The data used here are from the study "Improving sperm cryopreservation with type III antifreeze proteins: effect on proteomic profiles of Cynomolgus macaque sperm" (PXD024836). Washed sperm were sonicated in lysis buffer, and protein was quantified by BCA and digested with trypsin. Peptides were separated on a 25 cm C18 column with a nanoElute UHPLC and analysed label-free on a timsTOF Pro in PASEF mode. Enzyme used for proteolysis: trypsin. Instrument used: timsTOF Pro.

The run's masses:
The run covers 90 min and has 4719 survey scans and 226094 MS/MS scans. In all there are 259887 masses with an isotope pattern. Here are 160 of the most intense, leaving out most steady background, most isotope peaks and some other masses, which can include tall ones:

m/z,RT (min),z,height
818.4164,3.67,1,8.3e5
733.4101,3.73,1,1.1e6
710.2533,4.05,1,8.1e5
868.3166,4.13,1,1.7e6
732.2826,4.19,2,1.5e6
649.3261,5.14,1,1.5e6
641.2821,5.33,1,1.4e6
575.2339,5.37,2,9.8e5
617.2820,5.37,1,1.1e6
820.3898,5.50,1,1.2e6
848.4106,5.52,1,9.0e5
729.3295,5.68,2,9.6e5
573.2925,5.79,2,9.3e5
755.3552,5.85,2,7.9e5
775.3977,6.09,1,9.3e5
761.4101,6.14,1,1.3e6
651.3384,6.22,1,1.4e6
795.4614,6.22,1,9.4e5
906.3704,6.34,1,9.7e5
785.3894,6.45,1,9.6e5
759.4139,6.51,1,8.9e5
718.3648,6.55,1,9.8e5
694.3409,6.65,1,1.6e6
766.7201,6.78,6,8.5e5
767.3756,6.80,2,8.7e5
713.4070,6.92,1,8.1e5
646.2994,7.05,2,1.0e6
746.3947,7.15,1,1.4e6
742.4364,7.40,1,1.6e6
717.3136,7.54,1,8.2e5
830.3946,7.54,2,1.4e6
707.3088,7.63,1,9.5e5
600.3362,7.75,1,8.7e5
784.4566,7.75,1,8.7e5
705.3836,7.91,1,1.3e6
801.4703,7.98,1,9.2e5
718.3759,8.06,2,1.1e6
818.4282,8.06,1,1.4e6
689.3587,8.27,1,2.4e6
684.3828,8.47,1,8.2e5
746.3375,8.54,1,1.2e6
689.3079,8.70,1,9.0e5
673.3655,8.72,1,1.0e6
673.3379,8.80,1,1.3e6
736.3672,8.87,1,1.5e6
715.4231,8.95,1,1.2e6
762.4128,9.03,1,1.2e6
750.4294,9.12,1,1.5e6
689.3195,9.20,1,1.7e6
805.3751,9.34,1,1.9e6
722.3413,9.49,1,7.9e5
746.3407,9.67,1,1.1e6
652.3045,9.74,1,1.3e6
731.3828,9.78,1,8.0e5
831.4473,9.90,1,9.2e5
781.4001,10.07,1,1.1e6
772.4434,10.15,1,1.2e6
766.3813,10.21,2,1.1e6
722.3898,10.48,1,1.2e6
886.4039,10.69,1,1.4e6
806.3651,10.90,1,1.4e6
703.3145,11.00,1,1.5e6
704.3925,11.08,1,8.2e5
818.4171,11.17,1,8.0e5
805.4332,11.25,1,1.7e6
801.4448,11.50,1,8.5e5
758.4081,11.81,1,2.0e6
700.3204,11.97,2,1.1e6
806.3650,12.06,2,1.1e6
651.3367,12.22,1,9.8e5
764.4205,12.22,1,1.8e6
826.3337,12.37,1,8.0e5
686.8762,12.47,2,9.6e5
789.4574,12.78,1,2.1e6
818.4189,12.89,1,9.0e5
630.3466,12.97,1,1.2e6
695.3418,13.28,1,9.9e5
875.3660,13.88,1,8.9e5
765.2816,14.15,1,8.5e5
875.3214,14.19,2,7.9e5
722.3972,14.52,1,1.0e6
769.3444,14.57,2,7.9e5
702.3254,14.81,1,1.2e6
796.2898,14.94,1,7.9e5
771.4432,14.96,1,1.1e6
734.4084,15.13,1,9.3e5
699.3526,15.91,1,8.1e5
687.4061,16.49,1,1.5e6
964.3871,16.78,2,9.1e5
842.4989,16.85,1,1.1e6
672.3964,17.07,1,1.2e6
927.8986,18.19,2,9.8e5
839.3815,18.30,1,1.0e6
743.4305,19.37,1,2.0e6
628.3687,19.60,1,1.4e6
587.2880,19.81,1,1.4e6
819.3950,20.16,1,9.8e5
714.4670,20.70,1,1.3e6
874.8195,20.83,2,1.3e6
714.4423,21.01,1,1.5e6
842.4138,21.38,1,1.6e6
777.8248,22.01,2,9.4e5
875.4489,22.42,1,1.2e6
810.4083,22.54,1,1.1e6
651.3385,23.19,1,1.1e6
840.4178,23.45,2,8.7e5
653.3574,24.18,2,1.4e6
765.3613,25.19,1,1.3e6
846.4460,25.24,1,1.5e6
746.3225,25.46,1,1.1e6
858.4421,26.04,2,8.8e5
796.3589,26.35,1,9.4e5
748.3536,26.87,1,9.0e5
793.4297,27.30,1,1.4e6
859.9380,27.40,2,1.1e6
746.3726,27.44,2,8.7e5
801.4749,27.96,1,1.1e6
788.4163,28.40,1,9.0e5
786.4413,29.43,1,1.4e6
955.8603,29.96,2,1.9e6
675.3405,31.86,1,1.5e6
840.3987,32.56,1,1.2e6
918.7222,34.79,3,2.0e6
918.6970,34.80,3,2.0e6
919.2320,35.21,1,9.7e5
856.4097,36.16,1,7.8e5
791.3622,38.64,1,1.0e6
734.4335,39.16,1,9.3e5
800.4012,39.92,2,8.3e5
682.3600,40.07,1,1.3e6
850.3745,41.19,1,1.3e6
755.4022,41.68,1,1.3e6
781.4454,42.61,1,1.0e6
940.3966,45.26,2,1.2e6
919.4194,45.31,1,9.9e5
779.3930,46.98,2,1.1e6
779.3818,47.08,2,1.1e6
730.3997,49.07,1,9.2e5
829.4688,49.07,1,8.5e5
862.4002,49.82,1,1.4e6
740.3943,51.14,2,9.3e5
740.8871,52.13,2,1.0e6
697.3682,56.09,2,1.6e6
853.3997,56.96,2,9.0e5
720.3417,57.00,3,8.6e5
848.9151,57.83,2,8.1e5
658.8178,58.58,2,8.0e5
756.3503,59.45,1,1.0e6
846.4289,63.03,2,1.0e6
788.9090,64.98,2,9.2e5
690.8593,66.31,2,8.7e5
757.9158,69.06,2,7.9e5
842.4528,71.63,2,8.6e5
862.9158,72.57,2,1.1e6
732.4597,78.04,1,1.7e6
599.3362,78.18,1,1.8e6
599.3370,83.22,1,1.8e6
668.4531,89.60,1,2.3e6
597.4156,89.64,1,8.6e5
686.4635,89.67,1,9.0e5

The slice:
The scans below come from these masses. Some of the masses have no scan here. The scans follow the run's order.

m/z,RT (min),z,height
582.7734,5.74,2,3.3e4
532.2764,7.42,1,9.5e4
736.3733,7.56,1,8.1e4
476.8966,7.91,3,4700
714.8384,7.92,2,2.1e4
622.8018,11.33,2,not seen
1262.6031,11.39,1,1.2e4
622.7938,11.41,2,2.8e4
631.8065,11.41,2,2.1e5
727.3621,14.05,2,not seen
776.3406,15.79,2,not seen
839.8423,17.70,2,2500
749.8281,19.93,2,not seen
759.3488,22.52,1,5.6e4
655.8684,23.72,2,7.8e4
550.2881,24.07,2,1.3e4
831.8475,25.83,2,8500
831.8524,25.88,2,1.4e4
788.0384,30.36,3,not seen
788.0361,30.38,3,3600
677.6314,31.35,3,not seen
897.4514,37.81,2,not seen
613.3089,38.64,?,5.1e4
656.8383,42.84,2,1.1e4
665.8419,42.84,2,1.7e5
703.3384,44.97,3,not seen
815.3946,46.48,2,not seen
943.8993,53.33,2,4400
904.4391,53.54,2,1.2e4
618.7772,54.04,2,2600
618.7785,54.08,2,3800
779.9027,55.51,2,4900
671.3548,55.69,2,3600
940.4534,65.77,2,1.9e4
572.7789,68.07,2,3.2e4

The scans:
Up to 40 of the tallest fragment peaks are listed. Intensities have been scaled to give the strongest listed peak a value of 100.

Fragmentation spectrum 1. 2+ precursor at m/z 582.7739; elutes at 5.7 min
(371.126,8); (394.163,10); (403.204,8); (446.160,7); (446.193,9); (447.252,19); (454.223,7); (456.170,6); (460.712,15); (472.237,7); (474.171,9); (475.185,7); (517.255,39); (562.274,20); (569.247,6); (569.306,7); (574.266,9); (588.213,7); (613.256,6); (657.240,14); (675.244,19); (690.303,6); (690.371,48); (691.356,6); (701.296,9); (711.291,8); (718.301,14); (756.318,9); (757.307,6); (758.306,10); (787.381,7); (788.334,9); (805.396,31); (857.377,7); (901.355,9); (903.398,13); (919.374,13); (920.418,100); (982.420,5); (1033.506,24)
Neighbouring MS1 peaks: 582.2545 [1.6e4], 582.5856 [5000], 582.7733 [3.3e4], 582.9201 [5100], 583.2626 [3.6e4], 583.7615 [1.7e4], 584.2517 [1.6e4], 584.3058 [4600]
Fragment ions: y4 447.252, y5 562.274, y6 690.371, y7 805.396, y7++ 403.204, y8 920.418, y8++ 460.712, y9 1033.506, y9++ 517.255, b4 475.185, b6 718.301, b8 919.374, y7-H2O 787.381, y8-NH3 903.398, b8-H2O 901.355, a6 690.303, parent-NH3++ 574.266, LDDK internal 472.237
Candidate: MLDDKDNSVK
ID confidence: very high, 99%

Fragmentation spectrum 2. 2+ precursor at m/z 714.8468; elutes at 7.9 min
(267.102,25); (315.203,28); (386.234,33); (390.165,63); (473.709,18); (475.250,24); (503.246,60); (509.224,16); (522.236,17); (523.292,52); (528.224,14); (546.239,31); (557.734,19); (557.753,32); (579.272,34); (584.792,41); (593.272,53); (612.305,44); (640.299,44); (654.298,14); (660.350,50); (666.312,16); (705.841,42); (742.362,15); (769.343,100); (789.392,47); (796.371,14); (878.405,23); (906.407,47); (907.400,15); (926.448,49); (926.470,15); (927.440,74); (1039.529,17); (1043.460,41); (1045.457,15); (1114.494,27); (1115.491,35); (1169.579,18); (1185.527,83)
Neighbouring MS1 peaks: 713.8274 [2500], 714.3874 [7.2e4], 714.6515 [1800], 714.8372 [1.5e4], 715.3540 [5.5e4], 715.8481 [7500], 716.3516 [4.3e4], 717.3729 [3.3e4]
Fragment ions: y3 315.203, y4 386.234, y5 523.292, y6 660.350, y7 789.392, y8 926.470, y9 1039.529, y10++ 584.792, y11++ 666.312, b3 390.165, b4 503.246, b5 640.299, b6 769.343, b7 906.407, b8 1043.460, b8++ 522.236, b9 1114.494, b9++ 557.753, b10 1185.527, b10++ 593.272, a4 475.250, a5 612.305, a7 878.405, parent-H2O++ 705.841, b9 isotope 1115.491
Candidate: PYELHEHHAAPK
ID confidence: very high, 99%

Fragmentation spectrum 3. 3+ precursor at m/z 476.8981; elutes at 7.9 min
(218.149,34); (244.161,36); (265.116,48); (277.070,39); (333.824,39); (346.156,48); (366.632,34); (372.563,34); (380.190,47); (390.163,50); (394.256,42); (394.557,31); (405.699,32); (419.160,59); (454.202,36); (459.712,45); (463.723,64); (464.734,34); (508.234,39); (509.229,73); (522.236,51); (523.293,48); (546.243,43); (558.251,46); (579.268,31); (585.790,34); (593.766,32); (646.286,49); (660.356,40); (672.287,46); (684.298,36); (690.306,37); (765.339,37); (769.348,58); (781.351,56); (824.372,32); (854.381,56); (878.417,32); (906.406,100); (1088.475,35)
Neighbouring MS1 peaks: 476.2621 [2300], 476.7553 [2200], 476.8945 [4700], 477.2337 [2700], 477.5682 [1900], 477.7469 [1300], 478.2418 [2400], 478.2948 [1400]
Same neutral mass as scan 2, in a different charge state and at about the same time. The peaks in common include that scan's b3, b6, b7, b8++, y5 and y6.
Fragment ions: y2 244.161, y5 523.293, y6 660.356, b3 390.163, b6 769.348, b7 906.406, b8++ 522.236, a7 878.417, ELH internal 380.190, ELHE internal 509.229
Candidate: PYELHEHHAAPK
ID confidence: moderate, 65%
Other possibilities: none of these [very low, 35%]

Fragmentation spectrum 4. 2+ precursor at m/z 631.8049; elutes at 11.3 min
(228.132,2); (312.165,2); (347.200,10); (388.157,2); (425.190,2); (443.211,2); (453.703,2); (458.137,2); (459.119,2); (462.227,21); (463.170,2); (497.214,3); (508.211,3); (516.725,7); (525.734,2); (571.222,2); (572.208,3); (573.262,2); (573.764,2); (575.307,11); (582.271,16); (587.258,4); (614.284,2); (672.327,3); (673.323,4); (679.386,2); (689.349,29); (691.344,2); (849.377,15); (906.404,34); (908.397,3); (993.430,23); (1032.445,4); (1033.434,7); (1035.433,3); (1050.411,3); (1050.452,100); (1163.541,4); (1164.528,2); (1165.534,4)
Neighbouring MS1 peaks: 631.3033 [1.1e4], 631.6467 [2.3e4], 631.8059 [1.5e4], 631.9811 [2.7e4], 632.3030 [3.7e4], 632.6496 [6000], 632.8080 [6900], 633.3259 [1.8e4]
Fragment ions: y3 347.200, y4 462.227, y5 575.307, y6 689.349, y7 849.377, y7++ 425.190, y8 906.404, y8++ 453.703, y9 993.430, y9++ 497.214, y10 1050.452, y10++ 525.734, y11 1163.541, y11++ 582.271, y6-NH3 672.327, y10-H2O 1032.445, y10-NH3 1033.434, y10-H2O++ 516.725, y11-H2O++ 573.262, y11-NH3++ 573.764, NL internal 228.132
Candidate: VIGSGC(cam)NLDTAR
ID confidence: very high, 99%

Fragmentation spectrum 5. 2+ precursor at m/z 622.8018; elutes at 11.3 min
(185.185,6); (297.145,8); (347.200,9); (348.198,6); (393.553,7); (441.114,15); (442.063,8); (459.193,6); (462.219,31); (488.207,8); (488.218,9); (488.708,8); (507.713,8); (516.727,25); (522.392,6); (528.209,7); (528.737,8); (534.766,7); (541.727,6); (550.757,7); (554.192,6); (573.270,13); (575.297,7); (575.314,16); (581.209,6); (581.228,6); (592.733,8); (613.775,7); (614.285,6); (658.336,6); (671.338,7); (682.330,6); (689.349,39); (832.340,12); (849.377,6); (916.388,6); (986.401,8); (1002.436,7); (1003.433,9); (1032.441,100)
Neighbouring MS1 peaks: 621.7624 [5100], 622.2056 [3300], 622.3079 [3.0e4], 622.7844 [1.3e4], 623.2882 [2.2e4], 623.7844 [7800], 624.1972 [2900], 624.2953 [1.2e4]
Relative to scan 4, the neutral mass is about 18.01 Da lighter. Recurring here: that scan's y3, y4, y5, y6 and y7. Moved by the same mass, divided by the ion's charge: that scan's y9++ to 488.218, y10 to 1032.441, y10++ to 516.727, y11++ to 573.270.
Fragment ions: y3 347.200, y4 462.219, y5 575.314, y6 689.349, y7 849.377, y9++ 488.218, y10 1032.441, y10++ 516.727, y11++ 573.270, y6-H2O 671.338, y7-NH3 832.340, y10-H2O++ 507.713, parent-NH3++ 614.285
Candidate: VIGS(-h2o)GC(cam)NLDTAR
ID confidence: high, 85%
Other possibilities: none of these [very low, 15%]

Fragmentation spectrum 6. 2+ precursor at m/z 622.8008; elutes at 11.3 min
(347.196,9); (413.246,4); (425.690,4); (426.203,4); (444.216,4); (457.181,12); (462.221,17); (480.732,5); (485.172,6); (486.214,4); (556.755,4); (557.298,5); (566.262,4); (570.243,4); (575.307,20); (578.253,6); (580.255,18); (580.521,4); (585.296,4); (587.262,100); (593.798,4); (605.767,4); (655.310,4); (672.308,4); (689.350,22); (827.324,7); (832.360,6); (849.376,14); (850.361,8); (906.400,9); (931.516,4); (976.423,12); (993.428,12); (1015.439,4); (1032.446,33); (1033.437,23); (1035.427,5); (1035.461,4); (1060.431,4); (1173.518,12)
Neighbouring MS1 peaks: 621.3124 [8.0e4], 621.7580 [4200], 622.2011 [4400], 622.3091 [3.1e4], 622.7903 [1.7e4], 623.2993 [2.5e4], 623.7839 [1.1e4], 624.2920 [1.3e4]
Fragment ions: nothing assigned
Candidate: unidentified

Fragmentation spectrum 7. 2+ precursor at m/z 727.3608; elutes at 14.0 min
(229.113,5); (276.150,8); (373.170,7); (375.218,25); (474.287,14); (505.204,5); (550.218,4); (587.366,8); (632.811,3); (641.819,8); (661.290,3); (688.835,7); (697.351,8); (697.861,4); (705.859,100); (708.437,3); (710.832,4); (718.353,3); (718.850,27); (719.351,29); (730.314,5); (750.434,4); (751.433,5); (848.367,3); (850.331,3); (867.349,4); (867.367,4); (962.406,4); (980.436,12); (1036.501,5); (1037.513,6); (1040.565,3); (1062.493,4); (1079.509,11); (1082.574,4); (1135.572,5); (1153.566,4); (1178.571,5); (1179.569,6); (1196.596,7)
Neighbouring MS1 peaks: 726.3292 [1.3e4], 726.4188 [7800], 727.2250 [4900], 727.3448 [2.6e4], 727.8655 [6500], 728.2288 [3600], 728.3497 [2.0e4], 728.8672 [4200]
Fragment ions: y2 276.150, y3 375.218, y4 474.287, y5 587.366, y6 750.434, y9 1196.596, b3 373.170, b6 867.367, b7 980.436, b8 1079.509, b9 1178.571, y9-NH3 1179.569, b6-NH3 850.331, b8-NH3 1062.493, parent-H2O++ 718.353, parent-NH3++ 718.850, parent-NH3++ isotope 719.351
Candidate: KEDC(cam)K(carb)YIVVEK
ID confidence: moderate, 80%
Other possibilities: K(carb)EDC(cam)KYIVVEK [very low, 10%]

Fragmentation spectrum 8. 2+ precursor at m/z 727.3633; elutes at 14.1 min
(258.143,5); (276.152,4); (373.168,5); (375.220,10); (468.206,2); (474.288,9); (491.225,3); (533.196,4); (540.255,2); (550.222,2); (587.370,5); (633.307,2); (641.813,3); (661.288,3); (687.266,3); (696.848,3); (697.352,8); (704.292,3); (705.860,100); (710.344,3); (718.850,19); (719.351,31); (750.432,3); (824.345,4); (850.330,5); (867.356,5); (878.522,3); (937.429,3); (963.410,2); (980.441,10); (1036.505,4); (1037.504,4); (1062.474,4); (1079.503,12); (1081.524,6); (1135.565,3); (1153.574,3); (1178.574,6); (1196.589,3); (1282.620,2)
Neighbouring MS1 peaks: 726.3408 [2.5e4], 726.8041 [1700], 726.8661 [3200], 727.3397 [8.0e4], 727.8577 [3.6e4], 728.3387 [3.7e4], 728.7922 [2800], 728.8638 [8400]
Fragment ions: y2 276.152, y3 375.220, y4 474.288, y5 587.370, y6 750.432, y7 878.522, y9 1153.574, y10 1282.620, y10++ 641.813, b5 704.292, b6 867.356, b7 980.441, b8 1079.503, b8++ 540.255, b9 1178.574, y2-H2O 258.143, y9-H2O 1135.565, y10-NH3++ 633.307, b5-NH3 687.266, b6-NH3 850.330, b7-NH3 963.410, b8-NH3 1062.474, parent-NH3++ 718.850, EDC(cam)K internal 533.196, parent-NH3++ isotope 719.351
Candidate: (carb)-KEDC(cam)KYIVVEK
ID confidence: low, 50%
Other possibilities: K(carb)EDC(cam)KYIVVEK [very low, 25%]; KEDC(cam)K(carb)YIVVEK [very low, 15%]

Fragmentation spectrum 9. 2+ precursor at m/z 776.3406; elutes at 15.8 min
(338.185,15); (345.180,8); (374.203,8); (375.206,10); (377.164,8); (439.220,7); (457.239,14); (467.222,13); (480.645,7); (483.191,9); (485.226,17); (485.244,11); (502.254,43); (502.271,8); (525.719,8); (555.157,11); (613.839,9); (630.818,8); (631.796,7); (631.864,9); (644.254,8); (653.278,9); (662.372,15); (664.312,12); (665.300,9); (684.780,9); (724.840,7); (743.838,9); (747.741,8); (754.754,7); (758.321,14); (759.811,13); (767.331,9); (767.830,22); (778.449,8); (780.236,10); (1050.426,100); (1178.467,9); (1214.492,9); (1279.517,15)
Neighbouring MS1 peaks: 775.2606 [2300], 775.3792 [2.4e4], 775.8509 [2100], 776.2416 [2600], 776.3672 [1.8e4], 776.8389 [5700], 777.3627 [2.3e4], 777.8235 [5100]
Fragment ions: y2 338.185, y4 664.312, y7 1050.426, y7++ 525.719, y8 1178.467, y9 1279.517, b4 374.203, b5 502.254, b10 1214.492, b5-NH3 485.244, parent-H2O++ 767.331, parent-NH3++ 767.830
Candidate: GKSTQPC(cam)EYYYR
ID confidence: high, 90%

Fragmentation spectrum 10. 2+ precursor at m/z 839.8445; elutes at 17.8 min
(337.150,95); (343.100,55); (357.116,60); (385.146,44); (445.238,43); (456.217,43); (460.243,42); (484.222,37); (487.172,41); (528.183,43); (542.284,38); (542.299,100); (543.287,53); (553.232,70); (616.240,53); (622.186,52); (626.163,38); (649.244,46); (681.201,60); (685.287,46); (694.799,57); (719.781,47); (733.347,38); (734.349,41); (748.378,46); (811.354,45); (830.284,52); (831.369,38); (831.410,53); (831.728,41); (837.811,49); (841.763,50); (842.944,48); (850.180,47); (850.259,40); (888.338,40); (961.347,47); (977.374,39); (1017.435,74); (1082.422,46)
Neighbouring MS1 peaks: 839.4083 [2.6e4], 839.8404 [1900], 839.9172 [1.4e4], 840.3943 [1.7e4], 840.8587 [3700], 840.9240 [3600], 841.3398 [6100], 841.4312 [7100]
Fragment ions: y4 445.238, y5 542.299, y9 1017.435, b8 977.374, y6-NH3 685.287, b3-H2O 337.150, b4-H2O 484.222, b7-H2O 888.338
Candidate: EPQFC(cam)PM(ox)AC(cam)PPNSK
ID confidence: high, 90%

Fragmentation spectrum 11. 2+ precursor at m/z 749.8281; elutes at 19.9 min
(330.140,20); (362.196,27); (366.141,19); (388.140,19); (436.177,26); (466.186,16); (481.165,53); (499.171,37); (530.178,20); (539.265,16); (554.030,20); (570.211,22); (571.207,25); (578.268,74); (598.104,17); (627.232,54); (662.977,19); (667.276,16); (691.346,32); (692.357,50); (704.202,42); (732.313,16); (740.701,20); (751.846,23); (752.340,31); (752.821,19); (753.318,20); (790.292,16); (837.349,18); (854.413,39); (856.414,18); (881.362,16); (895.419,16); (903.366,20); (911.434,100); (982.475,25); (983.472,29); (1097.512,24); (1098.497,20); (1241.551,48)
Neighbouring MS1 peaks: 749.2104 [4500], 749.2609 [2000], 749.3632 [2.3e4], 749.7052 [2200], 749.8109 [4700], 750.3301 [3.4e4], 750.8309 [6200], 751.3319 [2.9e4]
Fragment ions: y3 362.196, y5 578.268, y6 691.346, y7 854.413, y8 911.434, y9 982.475, y10 1097.512, y12 1241.551, b5-H2O 499.171, b6-H2O 570.211, b7-H2O 627.232, b8-H2O 790.292, b9-H2O 903.366, QGSD internal 388.140, y9 isotope 983.472
Candidate: EQGSDAGYLSESQK
ID confidence: high, 90%

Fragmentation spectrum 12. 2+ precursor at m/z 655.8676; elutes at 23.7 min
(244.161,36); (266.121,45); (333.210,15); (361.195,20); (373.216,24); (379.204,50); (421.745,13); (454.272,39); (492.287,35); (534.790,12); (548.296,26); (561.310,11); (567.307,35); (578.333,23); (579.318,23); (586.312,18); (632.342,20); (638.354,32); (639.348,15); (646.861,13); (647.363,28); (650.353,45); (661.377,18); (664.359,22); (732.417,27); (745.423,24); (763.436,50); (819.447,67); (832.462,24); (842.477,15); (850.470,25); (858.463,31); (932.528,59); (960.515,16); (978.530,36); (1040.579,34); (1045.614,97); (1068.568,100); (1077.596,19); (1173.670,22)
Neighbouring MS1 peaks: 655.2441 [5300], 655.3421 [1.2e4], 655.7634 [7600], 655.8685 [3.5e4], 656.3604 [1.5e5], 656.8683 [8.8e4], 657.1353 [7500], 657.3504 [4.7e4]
Fragment ions: y3 333.210, y5 548.296, y6 661.377, y7 732.417, y8 819.447, y9 932.528, y10 1045.614, y11 1173.670, b2 266.121, b3 379.204, b4 492.287, b5 579.318, b6 650.353, b7 763.436, b8 850.470, b9 978.530, b10 1077.596, y11-H2O++ 578.333, b3-H2O 361.195, b5-H2O 561.310, b6-H2O 632.342, b7-H2O 745.423, b7-H2O++ 373.216, b8-H2O 832.462, b9-H2O 960.515, parent-H2O++ 646.861
Candidate: HQILSALSQVSK
ID confidence: very high, 99%

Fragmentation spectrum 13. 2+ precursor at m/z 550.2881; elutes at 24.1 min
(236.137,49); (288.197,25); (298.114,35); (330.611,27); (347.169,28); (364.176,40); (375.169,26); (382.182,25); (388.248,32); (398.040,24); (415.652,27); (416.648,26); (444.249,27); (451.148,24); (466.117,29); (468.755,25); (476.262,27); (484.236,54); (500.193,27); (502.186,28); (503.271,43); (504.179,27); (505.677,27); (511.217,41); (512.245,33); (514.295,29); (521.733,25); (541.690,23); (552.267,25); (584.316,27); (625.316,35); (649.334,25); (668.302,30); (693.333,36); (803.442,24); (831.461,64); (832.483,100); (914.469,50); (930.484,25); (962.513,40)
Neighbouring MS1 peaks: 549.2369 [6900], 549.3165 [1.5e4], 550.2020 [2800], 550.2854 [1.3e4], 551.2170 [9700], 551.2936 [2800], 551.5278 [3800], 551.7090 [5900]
Fragment ions: y4 476.262, y8 962.513, b3-H2O 364.176, b6-H2O 693.333, b6-H2O++ 347.169
Candidate: HMLELSIEK
ID confidence: high, 90%

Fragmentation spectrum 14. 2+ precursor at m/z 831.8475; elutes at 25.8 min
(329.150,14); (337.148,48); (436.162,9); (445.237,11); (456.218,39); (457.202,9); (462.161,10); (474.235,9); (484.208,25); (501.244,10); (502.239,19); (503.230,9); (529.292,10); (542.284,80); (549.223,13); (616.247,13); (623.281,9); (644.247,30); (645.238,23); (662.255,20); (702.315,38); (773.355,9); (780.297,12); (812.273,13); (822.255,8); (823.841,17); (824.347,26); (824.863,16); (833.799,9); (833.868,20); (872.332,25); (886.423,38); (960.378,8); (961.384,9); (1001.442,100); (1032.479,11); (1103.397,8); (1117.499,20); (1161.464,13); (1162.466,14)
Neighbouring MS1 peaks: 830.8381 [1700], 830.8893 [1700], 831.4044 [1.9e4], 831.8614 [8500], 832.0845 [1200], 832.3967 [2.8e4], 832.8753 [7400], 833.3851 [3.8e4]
Relative to scan 10, this peptide measures about 15.99 Da lighter. Recurring here: that scan's y4. Shifted by that mass: scan 10's b8 to 961.384, y9 to 1001.442.
Fragment ions: y4 445.237, y5 542.284, y6 702.315, y7 773.355, y9 1001.442, y10 1161.464, b5 662.255, b8 961.384, b3-H2O 337.148, b4-H2O 484.208, b5-H2O 644.247, b5-NH3 645.238, b7-H2O 872.332, b9-H2O 1103.397, QFC(cam) internal 436.162, y10 isotope 1162.466
Candidate: EPQFC(cam)PMAC(cam)PPNSK
ID confidence: high, 90%

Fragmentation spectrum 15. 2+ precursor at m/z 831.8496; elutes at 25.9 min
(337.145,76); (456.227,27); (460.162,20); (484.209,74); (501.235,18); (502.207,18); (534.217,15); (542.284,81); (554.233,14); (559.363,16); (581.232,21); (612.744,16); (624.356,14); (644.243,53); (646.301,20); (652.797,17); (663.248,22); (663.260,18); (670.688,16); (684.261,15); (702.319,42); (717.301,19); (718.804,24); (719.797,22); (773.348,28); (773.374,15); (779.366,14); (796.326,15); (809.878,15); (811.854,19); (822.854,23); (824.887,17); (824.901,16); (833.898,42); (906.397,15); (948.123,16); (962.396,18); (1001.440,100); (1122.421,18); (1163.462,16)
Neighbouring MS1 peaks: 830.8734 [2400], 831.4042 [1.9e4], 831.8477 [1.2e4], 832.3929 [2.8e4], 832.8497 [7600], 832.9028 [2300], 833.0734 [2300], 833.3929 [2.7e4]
Same precursor as scan 14 and at about the same time. Shared peaks include that scan's y5, y6, y7 and y9.
Fragment ions: y5 542.284, y6 702.319, y7 773.348, y9 1001.440, y9++ 501.235, y10++ 581.232, y12++ 718.804, b3-H2O 337.145, b4-H2O 484.209, b5-H2O 644.243, parent-H2O++ 822.854, C(cam)PMA internal 460.162
Candidate: EPQFC(cam)PMAC(cam)PPNSK
ID confidence: high, 90%

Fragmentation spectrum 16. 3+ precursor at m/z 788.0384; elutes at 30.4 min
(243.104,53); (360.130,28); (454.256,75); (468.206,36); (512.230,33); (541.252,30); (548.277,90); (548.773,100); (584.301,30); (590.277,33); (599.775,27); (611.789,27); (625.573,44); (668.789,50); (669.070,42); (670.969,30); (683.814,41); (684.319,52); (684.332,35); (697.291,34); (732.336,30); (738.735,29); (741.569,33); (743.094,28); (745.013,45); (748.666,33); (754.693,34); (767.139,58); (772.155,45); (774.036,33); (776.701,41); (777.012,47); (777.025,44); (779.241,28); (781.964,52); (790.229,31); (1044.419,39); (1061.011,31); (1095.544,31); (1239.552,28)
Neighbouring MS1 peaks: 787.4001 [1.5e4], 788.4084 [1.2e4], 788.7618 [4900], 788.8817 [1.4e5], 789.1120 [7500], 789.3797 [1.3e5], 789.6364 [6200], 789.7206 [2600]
Fragment ions: nothing assigned
Candidate: not identified

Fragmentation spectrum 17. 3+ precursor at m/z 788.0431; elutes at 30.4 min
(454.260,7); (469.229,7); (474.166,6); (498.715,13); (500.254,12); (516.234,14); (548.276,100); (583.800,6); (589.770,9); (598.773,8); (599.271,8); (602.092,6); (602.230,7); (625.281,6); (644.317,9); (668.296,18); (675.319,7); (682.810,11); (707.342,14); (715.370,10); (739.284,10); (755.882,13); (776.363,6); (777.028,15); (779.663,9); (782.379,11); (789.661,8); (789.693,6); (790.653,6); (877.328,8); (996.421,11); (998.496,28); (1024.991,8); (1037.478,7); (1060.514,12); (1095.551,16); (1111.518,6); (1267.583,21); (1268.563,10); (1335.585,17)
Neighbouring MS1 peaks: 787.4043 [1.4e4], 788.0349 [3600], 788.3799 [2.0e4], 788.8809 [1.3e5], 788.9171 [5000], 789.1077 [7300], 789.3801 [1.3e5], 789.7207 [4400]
Fragment ions: y4 516.234, y6 715.370, y8 998.496, y9 1095.551, y9++ 548.276, y10++ 583.800, y14++ 755.882, y18++ 1024.991, y19++ 1060.514, y19+++ 707.342, b4 474.166, b5 602.230, b6 739.284, b9 996.421, b9++ 498.715, b11++ 598.773, b12 1267.583, b13++ 682.810, b11-H2O++ 589.770, b12-H2O++ 625.281, parent-NH3+++ 782.379, b11++ isotope 599.271
Candidate: NQAC(cam)QHLSGLSAPPWAKPEDR
ID confidence: very high, 99%

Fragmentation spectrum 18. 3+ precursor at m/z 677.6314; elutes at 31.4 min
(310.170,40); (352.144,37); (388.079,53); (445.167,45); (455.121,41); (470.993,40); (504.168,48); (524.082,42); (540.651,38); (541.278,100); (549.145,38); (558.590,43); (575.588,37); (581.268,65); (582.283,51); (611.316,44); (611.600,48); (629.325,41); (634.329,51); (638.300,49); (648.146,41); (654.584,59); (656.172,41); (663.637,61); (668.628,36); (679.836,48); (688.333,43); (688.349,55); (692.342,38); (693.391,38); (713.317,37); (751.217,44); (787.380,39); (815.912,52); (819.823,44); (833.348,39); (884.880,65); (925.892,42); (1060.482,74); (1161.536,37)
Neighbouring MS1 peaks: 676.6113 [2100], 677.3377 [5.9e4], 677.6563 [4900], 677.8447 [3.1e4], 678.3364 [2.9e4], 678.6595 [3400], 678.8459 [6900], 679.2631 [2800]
Fragment ions: y4 541.278, y5 688.349, y8 1060.482, y9 1161.536, y9++ 581.268, y11++ 713.317, y14++ 884.880, y15-NH3++ 925.892
Candidate: YVNNDTYTGEWFTHQR
ID confidence: high, 90%

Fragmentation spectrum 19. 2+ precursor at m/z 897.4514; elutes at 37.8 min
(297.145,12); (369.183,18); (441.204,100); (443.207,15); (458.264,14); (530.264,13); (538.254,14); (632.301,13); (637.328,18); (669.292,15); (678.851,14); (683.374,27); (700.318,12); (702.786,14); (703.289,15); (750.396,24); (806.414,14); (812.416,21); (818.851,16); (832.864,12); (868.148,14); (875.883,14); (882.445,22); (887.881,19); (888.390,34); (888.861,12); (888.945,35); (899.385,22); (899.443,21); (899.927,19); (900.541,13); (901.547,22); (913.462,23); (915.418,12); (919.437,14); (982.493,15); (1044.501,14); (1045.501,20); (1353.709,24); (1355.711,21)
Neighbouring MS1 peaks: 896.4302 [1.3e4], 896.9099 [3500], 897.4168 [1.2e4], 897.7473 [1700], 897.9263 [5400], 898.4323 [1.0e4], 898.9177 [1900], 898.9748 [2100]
Fragment ions: y6 683.374, y7 812.416, y8 913.462, y9 1044.501, y12 1353.709, b4 441.204, b5 538.254, b6 637.328, b7 750.396, b9 982.493, y3-NH3 369.183, parent-NH3++ 888.945
Candidate: PSQQPVLMTEPSLNPR
ID confidence: high, 90%

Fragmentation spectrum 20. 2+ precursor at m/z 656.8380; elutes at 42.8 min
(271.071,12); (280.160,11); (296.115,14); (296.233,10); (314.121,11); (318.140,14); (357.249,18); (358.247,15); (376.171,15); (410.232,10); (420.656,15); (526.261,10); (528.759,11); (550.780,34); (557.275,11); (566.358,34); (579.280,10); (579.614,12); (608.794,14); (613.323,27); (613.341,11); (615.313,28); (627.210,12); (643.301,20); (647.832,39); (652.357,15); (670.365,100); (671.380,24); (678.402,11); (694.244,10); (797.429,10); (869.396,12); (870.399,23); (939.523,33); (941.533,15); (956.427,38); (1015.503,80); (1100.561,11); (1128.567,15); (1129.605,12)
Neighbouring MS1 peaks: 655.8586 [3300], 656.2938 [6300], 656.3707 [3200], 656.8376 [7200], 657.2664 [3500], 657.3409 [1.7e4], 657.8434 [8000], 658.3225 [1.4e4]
Fragment ions: y3 357.249, y6 670.365, y9 1015.503, y10 1128.567, y11++ 613.323, b6 643.301, b9 956.427, y6-H2O 652.357, b3-H2O 280.160, a6 615.313, parent-H2O++ 647.832
Candidate: SPIDT(-h2o)FPTDPIK
ID confidence: very low, 25%
Other possibilities: SPID(-h2o)TFPTDPIK [very low, 15%]; none of these [low, 60%]

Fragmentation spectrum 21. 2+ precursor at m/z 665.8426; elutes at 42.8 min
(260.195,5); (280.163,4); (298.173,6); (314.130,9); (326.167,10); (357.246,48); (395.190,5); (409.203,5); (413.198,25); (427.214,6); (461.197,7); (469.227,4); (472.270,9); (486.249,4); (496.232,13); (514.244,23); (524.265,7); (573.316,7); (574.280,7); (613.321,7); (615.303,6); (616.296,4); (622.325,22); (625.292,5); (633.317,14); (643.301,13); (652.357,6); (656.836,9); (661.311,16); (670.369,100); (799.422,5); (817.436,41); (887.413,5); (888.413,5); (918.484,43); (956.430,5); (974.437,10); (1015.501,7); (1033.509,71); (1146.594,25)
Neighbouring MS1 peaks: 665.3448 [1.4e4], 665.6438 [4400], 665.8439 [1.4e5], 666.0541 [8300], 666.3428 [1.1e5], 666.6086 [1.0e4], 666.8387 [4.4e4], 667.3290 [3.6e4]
Fragment ions: y2 260.195, y3 357.246, y4 472.270, y5 573.316, y6 670.369, y7 817.436, y8 918.484, y9 1033.509, y10 1146.594, y11++ 622.325, b3 298.173, b4 413.198, b5 514.244, b6 661.311, b9 974.437, y6-H2O 652.357, y7-H2O 799.422, y9-H2O 1015.501, y11-H2O++ 613.321, b3-H2O 280.163, b4-H2O 395.190, b5-H2O 496.232, b6-H2O 643.301, b9-H2O 956.430, a5 486.249, a6 633.317, parent-H2O++ 656.836, PTD internal 314.130, PID internal 326.167, PIDT internal 427.214, DTFP internal 461.197, PTDPI internal 524.265, PIDTF internal 574.280
Candidate: SPIDTFPTDPIK
ID confidence: very high, 99%

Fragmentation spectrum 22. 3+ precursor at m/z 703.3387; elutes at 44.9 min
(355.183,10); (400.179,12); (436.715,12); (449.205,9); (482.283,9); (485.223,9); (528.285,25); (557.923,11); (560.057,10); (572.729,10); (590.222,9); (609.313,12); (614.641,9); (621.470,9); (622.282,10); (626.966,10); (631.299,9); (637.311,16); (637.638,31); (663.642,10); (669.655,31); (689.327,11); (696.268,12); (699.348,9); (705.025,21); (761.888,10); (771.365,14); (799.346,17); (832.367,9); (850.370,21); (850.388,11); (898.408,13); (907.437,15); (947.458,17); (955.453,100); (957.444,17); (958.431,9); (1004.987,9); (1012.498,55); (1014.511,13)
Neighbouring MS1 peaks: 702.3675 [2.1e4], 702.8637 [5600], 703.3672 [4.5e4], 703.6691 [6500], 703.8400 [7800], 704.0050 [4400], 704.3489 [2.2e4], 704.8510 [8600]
Fragment ions: y4 528.285, y9 1012.498, y17++ 955.453, y17+++ 637.311, b8 850.388, y16-NH3++ 898.408, b8-H2O 832.367
Candidate: TPPISC(cam)GHFVGPGC(cam)LPHFK
ID confidence: low, 60%
Other possibilities: none of these [low, 40%]

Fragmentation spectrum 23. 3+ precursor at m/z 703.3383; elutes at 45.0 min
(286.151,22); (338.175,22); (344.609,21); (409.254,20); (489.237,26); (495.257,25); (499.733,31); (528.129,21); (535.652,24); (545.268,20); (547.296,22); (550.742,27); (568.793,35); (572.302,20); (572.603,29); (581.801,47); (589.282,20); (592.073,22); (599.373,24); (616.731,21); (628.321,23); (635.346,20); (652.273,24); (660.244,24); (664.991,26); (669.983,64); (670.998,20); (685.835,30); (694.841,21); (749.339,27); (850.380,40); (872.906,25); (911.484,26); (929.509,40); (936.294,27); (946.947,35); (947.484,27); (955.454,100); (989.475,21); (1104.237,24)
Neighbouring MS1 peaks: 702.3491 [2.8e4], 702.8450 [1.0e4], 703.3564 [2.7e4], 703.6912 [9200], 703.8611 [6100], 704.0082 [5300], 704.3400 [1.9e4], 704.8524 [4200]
Fragment ions: y17++ 955.454, b8 850.380, y17-NH3++ 946.947
Candidate: TPPISC(cam)GHFVGPGC(cam)LPHFK
ID confidence: low, 40%
Other possibilities: none of these [low, 60%]

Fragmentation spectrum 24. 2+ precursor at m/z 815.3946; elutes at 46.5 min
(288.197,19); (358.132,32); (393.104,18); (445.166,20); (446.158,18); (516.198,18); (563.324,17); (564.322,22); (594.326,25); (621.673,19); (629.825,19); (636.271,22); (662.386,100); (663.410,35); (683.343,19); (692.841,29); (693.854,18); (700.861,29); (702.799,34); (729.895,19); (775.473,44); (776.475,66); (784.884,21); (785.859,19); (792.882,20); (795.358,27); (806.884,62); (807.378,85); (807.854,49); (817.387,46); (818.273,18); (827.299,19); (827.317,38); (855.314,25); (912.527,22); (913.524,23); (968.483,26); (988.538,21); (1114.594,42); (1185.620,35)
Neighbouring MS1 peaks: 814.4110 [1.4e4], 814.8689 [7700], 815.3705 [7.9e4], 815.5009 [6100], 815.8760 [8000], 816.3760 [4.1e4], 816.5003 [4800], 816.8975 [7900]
Fragment ions: y2 288.197, y4 563.324, y5 662.386, y6 775.473, y7 912.527, y9 1114.594, y10 1185.620, y12++ 700.861, b3 358.132, b4 445.166, b5 516.198, b8 855.314, a8 827.317, parent-NH3++ 806.884, y7 isotope 913.524
Candidate: NDQSASDHIVQFLR
ID confidence: very high, 99%

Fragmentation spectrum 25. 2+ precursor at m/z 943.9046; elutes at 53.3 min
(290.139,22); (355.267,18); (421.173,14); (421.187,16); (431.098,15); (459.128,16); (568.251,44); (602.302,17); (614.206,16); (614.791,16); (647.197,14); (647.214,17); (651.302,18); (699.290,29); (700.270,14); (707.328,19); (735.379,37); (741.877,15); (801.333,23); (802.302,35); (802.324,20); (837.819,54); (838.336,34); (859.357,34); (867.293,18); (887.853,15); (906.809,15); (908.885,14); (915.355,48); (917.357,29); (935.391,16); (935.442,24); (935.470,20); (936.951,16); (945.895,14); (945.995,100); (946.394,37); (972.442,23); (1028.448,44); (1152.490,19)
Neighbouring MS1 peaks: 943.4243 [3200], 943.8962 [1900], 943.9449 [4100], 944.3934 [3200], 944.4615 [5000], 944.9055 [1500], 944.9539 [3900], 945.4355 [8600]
Fragment ions: y2 290.139, y3 421.187, y4 568.251, y5 699.290, y7 915.355, y8 1028.448, y13++ 802.302, y14++ 837.819, b8 859.357, b9 972.442, parent-NH3++ 935.391
Candidate: LVAC(cam)DGNEIDTMFMDR
ID confidence: high, 90%

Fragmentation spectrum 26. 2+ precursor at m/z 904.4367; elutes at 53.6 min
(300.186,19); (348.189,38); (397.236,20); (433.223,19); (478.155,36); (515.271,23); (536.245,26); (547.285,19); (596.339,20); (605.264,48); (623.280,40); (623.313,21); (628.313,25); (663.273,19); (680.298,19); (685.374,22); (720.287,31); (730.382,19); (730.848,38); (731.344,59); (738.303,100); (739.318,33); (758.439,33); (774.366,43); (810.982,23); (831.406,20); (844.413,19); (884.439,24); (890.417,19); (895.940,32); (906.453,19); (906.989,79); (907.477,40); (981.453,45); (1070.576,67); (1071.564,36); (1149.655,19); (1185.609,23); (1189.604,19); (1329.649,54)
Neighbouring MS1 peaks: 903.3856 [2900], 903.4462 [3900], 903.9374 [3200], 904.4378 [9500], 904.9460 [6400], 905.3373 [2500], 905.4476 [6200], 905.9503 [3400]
Fragment ions: y7 758.439, y10 1070.576, y11 1185.609, y13 1329.649, y14++ 730.848, y15++ 774.366, b3 348.189, b5 536.245, b6 623.280, b7 738.303, y12-NH3++ 628.313, b6-H2O 605.264, b7-H2O 720.287, parent-NH3++ 895.940, y14++ isotope 731.344
Candidate: FLSMGSDPTNQIDALAK
ID confidence: high, 90%

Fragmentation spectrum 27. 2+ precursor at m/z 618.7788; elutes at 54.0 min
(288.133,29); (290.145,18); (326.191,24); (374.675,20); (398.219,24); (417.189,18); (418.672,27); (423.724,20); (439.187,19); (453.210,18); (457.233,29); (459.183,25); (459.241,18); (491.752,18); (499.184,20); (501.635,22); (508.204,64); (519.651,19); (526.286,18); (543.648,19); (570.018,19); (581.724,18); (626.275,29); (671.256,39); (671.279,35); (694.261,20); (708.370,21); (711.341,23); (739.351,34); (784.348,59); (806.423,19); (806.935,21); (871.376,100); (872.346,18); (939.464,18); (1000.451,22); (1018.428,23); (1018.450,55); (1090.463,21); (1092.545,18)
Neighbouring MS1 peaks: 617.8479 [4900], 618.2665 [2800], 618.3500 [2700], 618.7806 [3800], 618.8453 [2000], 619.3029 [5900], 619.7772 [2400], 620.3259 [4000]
Fragment ions: y4 508.204, y6 784.348, y7 871.376, y8 1018.450, b4 453.210, b9 1090.463, y8-H2O 1000.451, b6-H2O 711.341
Candidate: FAFSIYDMDK
ID confidence: very high, 99%

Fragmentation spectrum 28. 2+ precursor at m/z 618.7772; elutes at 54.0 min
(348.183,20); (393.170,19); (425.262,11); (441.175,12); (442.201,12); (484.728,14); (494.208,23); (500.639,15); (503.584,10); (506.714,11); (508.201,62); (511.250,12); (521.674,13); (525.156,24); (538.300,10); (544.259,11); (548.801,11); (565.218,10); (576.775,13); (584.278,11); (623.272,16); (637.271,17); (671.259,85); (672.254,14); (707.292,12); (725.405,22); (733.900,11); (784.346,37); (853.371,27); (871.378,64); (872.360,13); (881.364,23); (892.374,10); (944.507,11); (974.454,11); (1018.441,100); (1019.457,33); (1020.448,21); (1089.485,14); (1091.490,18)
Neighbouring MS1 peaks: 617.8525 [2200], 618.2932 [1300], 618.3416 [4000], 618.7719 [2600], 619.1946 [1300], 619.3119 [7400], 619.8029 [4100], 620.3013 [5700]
The same precursor as scan 27 and at about the same time. Shared peaks include scan 27's y4, y6, y7 and y8.
Fragment ions: y3 393.170, y4 508.201, y5 671.259, y6 784.346, y7 871.378, y8 1018.441, y9 1089.485, y7-H2O 853.371, FSIY internal 511.250, YDMD internal 525.156
Candidate: FAFSIYDMDK
ID confidence: very high, 99%

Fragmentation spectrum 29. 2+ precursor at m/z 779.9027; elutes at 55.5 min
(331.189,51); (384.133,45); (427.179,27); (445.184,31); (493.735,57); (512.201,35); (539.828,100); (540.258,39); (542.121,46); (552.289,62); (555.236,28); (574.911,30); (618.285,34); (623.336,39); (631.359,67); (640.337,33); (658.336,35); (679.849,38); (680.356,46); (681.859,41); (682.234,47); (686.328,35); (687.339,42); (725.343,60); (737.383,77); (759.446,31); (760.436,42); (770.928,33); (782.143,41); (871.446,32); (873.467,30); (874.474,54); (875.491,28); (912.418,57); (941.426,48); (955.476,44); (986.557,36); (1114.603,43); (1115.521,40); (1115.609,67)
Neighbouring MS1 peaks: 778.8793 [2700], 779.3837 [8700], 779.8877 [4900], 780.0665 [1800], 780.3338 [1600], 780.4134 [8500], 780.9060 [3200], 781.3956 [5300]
Fragment ions: y3 331.189, y7 873.467, y8 986.557, y9 1114.603, y11++ 679.849, b4 445.184, b6 686.328, b9 1115.521, b11++ 658.336, b4-H2O 427.179, b5-H2O 555.236, b8-NH3 912.418, y11++ isotope 680.356
Candidate: SLDQ(deam)QIKDWLSPK
ID confidence: high, 90%
Other possibilities: SLDQQ(deam)IKDWLSPK [very low, 5%]

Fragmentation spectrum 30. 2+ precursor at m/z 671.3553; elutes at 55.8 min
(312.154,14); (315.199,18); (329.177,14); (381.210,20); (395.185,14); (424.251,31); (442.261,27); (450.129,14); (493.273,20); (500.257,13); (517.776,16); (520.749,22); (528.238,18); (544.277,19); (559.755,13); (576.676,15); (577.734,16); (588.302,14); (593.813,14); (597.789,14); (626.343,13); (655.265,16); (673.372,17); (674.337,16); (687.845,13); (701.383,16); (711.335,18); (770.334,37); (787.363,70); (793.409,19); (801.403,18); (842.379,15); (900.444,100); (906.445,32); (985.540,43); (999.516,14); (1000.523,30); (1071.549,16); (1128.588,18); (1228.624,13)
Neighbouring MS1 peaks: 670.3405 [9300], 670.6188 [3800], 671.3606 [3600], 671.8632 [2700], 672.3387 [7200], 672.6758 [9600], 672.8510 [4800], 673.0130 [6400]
Fragment ions: y4 544.277, y6 787.363, y7 900.444, y8 999.516, y8++ 500.257, y11 1228.624, b5 442.261, y6-NH3 770.334, b5-H2O 424.251, TGAV internal 329.177
Candidate: LTGAVINEIFQH
ID confidence: high, 85%
Other possibilities: none of these [very low, 15%]

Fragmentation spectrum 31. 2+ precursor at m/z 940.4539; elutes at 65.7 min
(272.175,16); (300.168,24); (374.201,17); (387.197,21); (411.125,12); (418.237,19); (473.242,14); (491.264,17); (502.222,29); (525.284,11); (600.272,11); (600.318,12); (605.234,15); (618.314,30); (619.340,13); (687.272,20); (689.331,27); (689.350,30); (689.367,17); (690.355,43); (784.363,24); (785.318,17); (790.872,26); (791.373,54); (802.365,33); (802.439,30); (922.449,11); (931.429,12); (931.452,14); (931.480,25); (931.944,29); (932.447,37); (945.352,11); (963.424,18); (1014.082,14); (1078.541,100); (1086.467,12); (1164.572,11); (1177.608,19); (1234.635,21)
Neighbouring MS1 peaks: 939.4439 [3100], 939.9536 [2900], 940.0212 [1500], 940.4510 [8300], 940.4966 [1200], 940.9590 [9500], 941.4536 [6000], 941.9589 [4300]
Fragment ions: y4 418.237, y6 618.314, y7 689.350, y8 802.439, y9 931.480, y10 1078.541, y11 1177.608, y12 1234.635, y16++ 790.872, b2 300.168, b3 387.197, b4 502.222, b8 802.365, b9-H2O 931.429, a2 272.175, parent-H2O++ 931.452, parent-NH3++ 931.944, parent-NH3++ isotope 932.447
Candidate: WLSDGSGVFEIAEASGVR
ID confidence: very high, 99%

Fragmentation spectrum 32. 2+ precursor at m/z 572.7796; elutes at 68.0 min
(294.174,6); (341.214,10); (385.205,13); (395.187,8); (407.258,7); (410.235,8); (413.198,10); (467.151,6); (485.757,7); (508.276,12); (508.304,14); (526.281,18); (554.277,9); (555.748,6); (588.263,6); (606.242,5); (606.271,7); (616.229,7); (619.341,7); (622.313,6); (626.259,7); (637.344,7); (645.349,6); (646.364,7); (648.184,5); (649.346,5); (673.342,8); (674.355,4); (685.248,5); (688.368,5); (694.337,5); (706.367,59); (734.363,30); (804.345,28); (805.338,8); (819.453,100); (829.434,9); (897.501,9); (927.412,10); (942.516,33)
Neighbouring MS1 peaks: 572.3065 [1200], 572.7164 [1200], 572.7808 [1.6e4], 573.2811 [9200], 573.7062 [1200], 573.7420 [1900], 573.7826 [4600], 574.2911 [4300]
Fragment ions: y2 294.174, y3 407.258, y4 508.304, y5 637.344, y6 804.345, b3 341.214, y6-H3PO4 706.367, y7-H3PO4 819.453, b4-H3PO4 410.235
Candidate: NLLS(ph)ETIFK
ID confidence: very high, 99%

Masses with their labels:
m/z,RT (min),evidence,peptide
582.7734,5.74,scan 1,MLDDKDNSVK
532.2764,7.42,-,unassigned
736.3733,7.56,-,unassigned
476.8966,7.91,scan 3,PYELHEHHAAPK (uncertain)
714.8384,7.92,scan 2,PYELHEHHAAPK
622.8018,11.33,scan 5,VIGS(-h2o)GC(cam)NLDTAR
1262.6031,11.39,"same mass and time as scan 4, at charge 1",VIGSGC(cam)NLDTAR
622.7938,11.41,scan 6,unassigned
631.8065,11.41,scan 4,VIGSGC(cam)NLDTAR
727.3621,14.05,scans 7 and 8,KEDC(cam)K(carb)YIVVEK (site uncertain)
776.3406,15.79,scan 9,GKSTQPC(cam)EYYYR
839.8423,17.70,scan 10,EPQFC(cam)PM(ox)AC(cam)PPNSK
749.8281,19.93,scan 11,EQGSDAGYLSESQK
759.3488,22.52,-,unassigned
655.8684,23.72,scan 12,HQILSALSQVSK
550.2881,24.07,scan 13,HMLELSIEK
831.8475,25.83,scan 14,EPQFC(cam)PMAC(cam)PPNSK
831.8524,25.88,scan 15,EPQFC(cam)PMAC(cam)PPNSK
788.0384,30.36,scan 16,unassigned
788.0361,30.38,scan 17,NQAC(cam)QHLSGLSAPPWAKPEDR
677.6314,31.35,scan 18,YVNNDTYTGEWFTHQR
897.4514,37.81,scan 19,PSQQPVLMTEPSLNPR
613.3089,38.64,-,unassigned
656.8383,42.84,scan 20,SPIDT(-h2o)FPTDPIK (only a guess)
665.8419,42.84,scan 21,SPIDTFPTDPIK
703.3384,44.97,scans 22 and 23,TPPISC(cam)GHFVGPGC(cam)LPHFK (uncertain)
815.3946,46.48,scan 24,NDQSASDHIVQFLR
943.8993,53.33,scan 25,LVAC(cam)DGNEIDTMFMDR
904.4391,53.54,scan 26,FLSMGSDPTNQIDALAK
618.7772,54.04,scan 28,FAFSIYDMDK
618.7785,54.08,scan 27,FAFSIYDMDK
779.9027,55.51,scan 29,SLDQ(deam)QIKDWLSPK (site uncertain)
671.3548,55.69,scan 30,LTGAVINEIFQH
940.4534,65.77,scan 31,WLSDGSGVFEIAEASGVR
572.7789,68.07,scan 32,NLLS(ph)ETIFK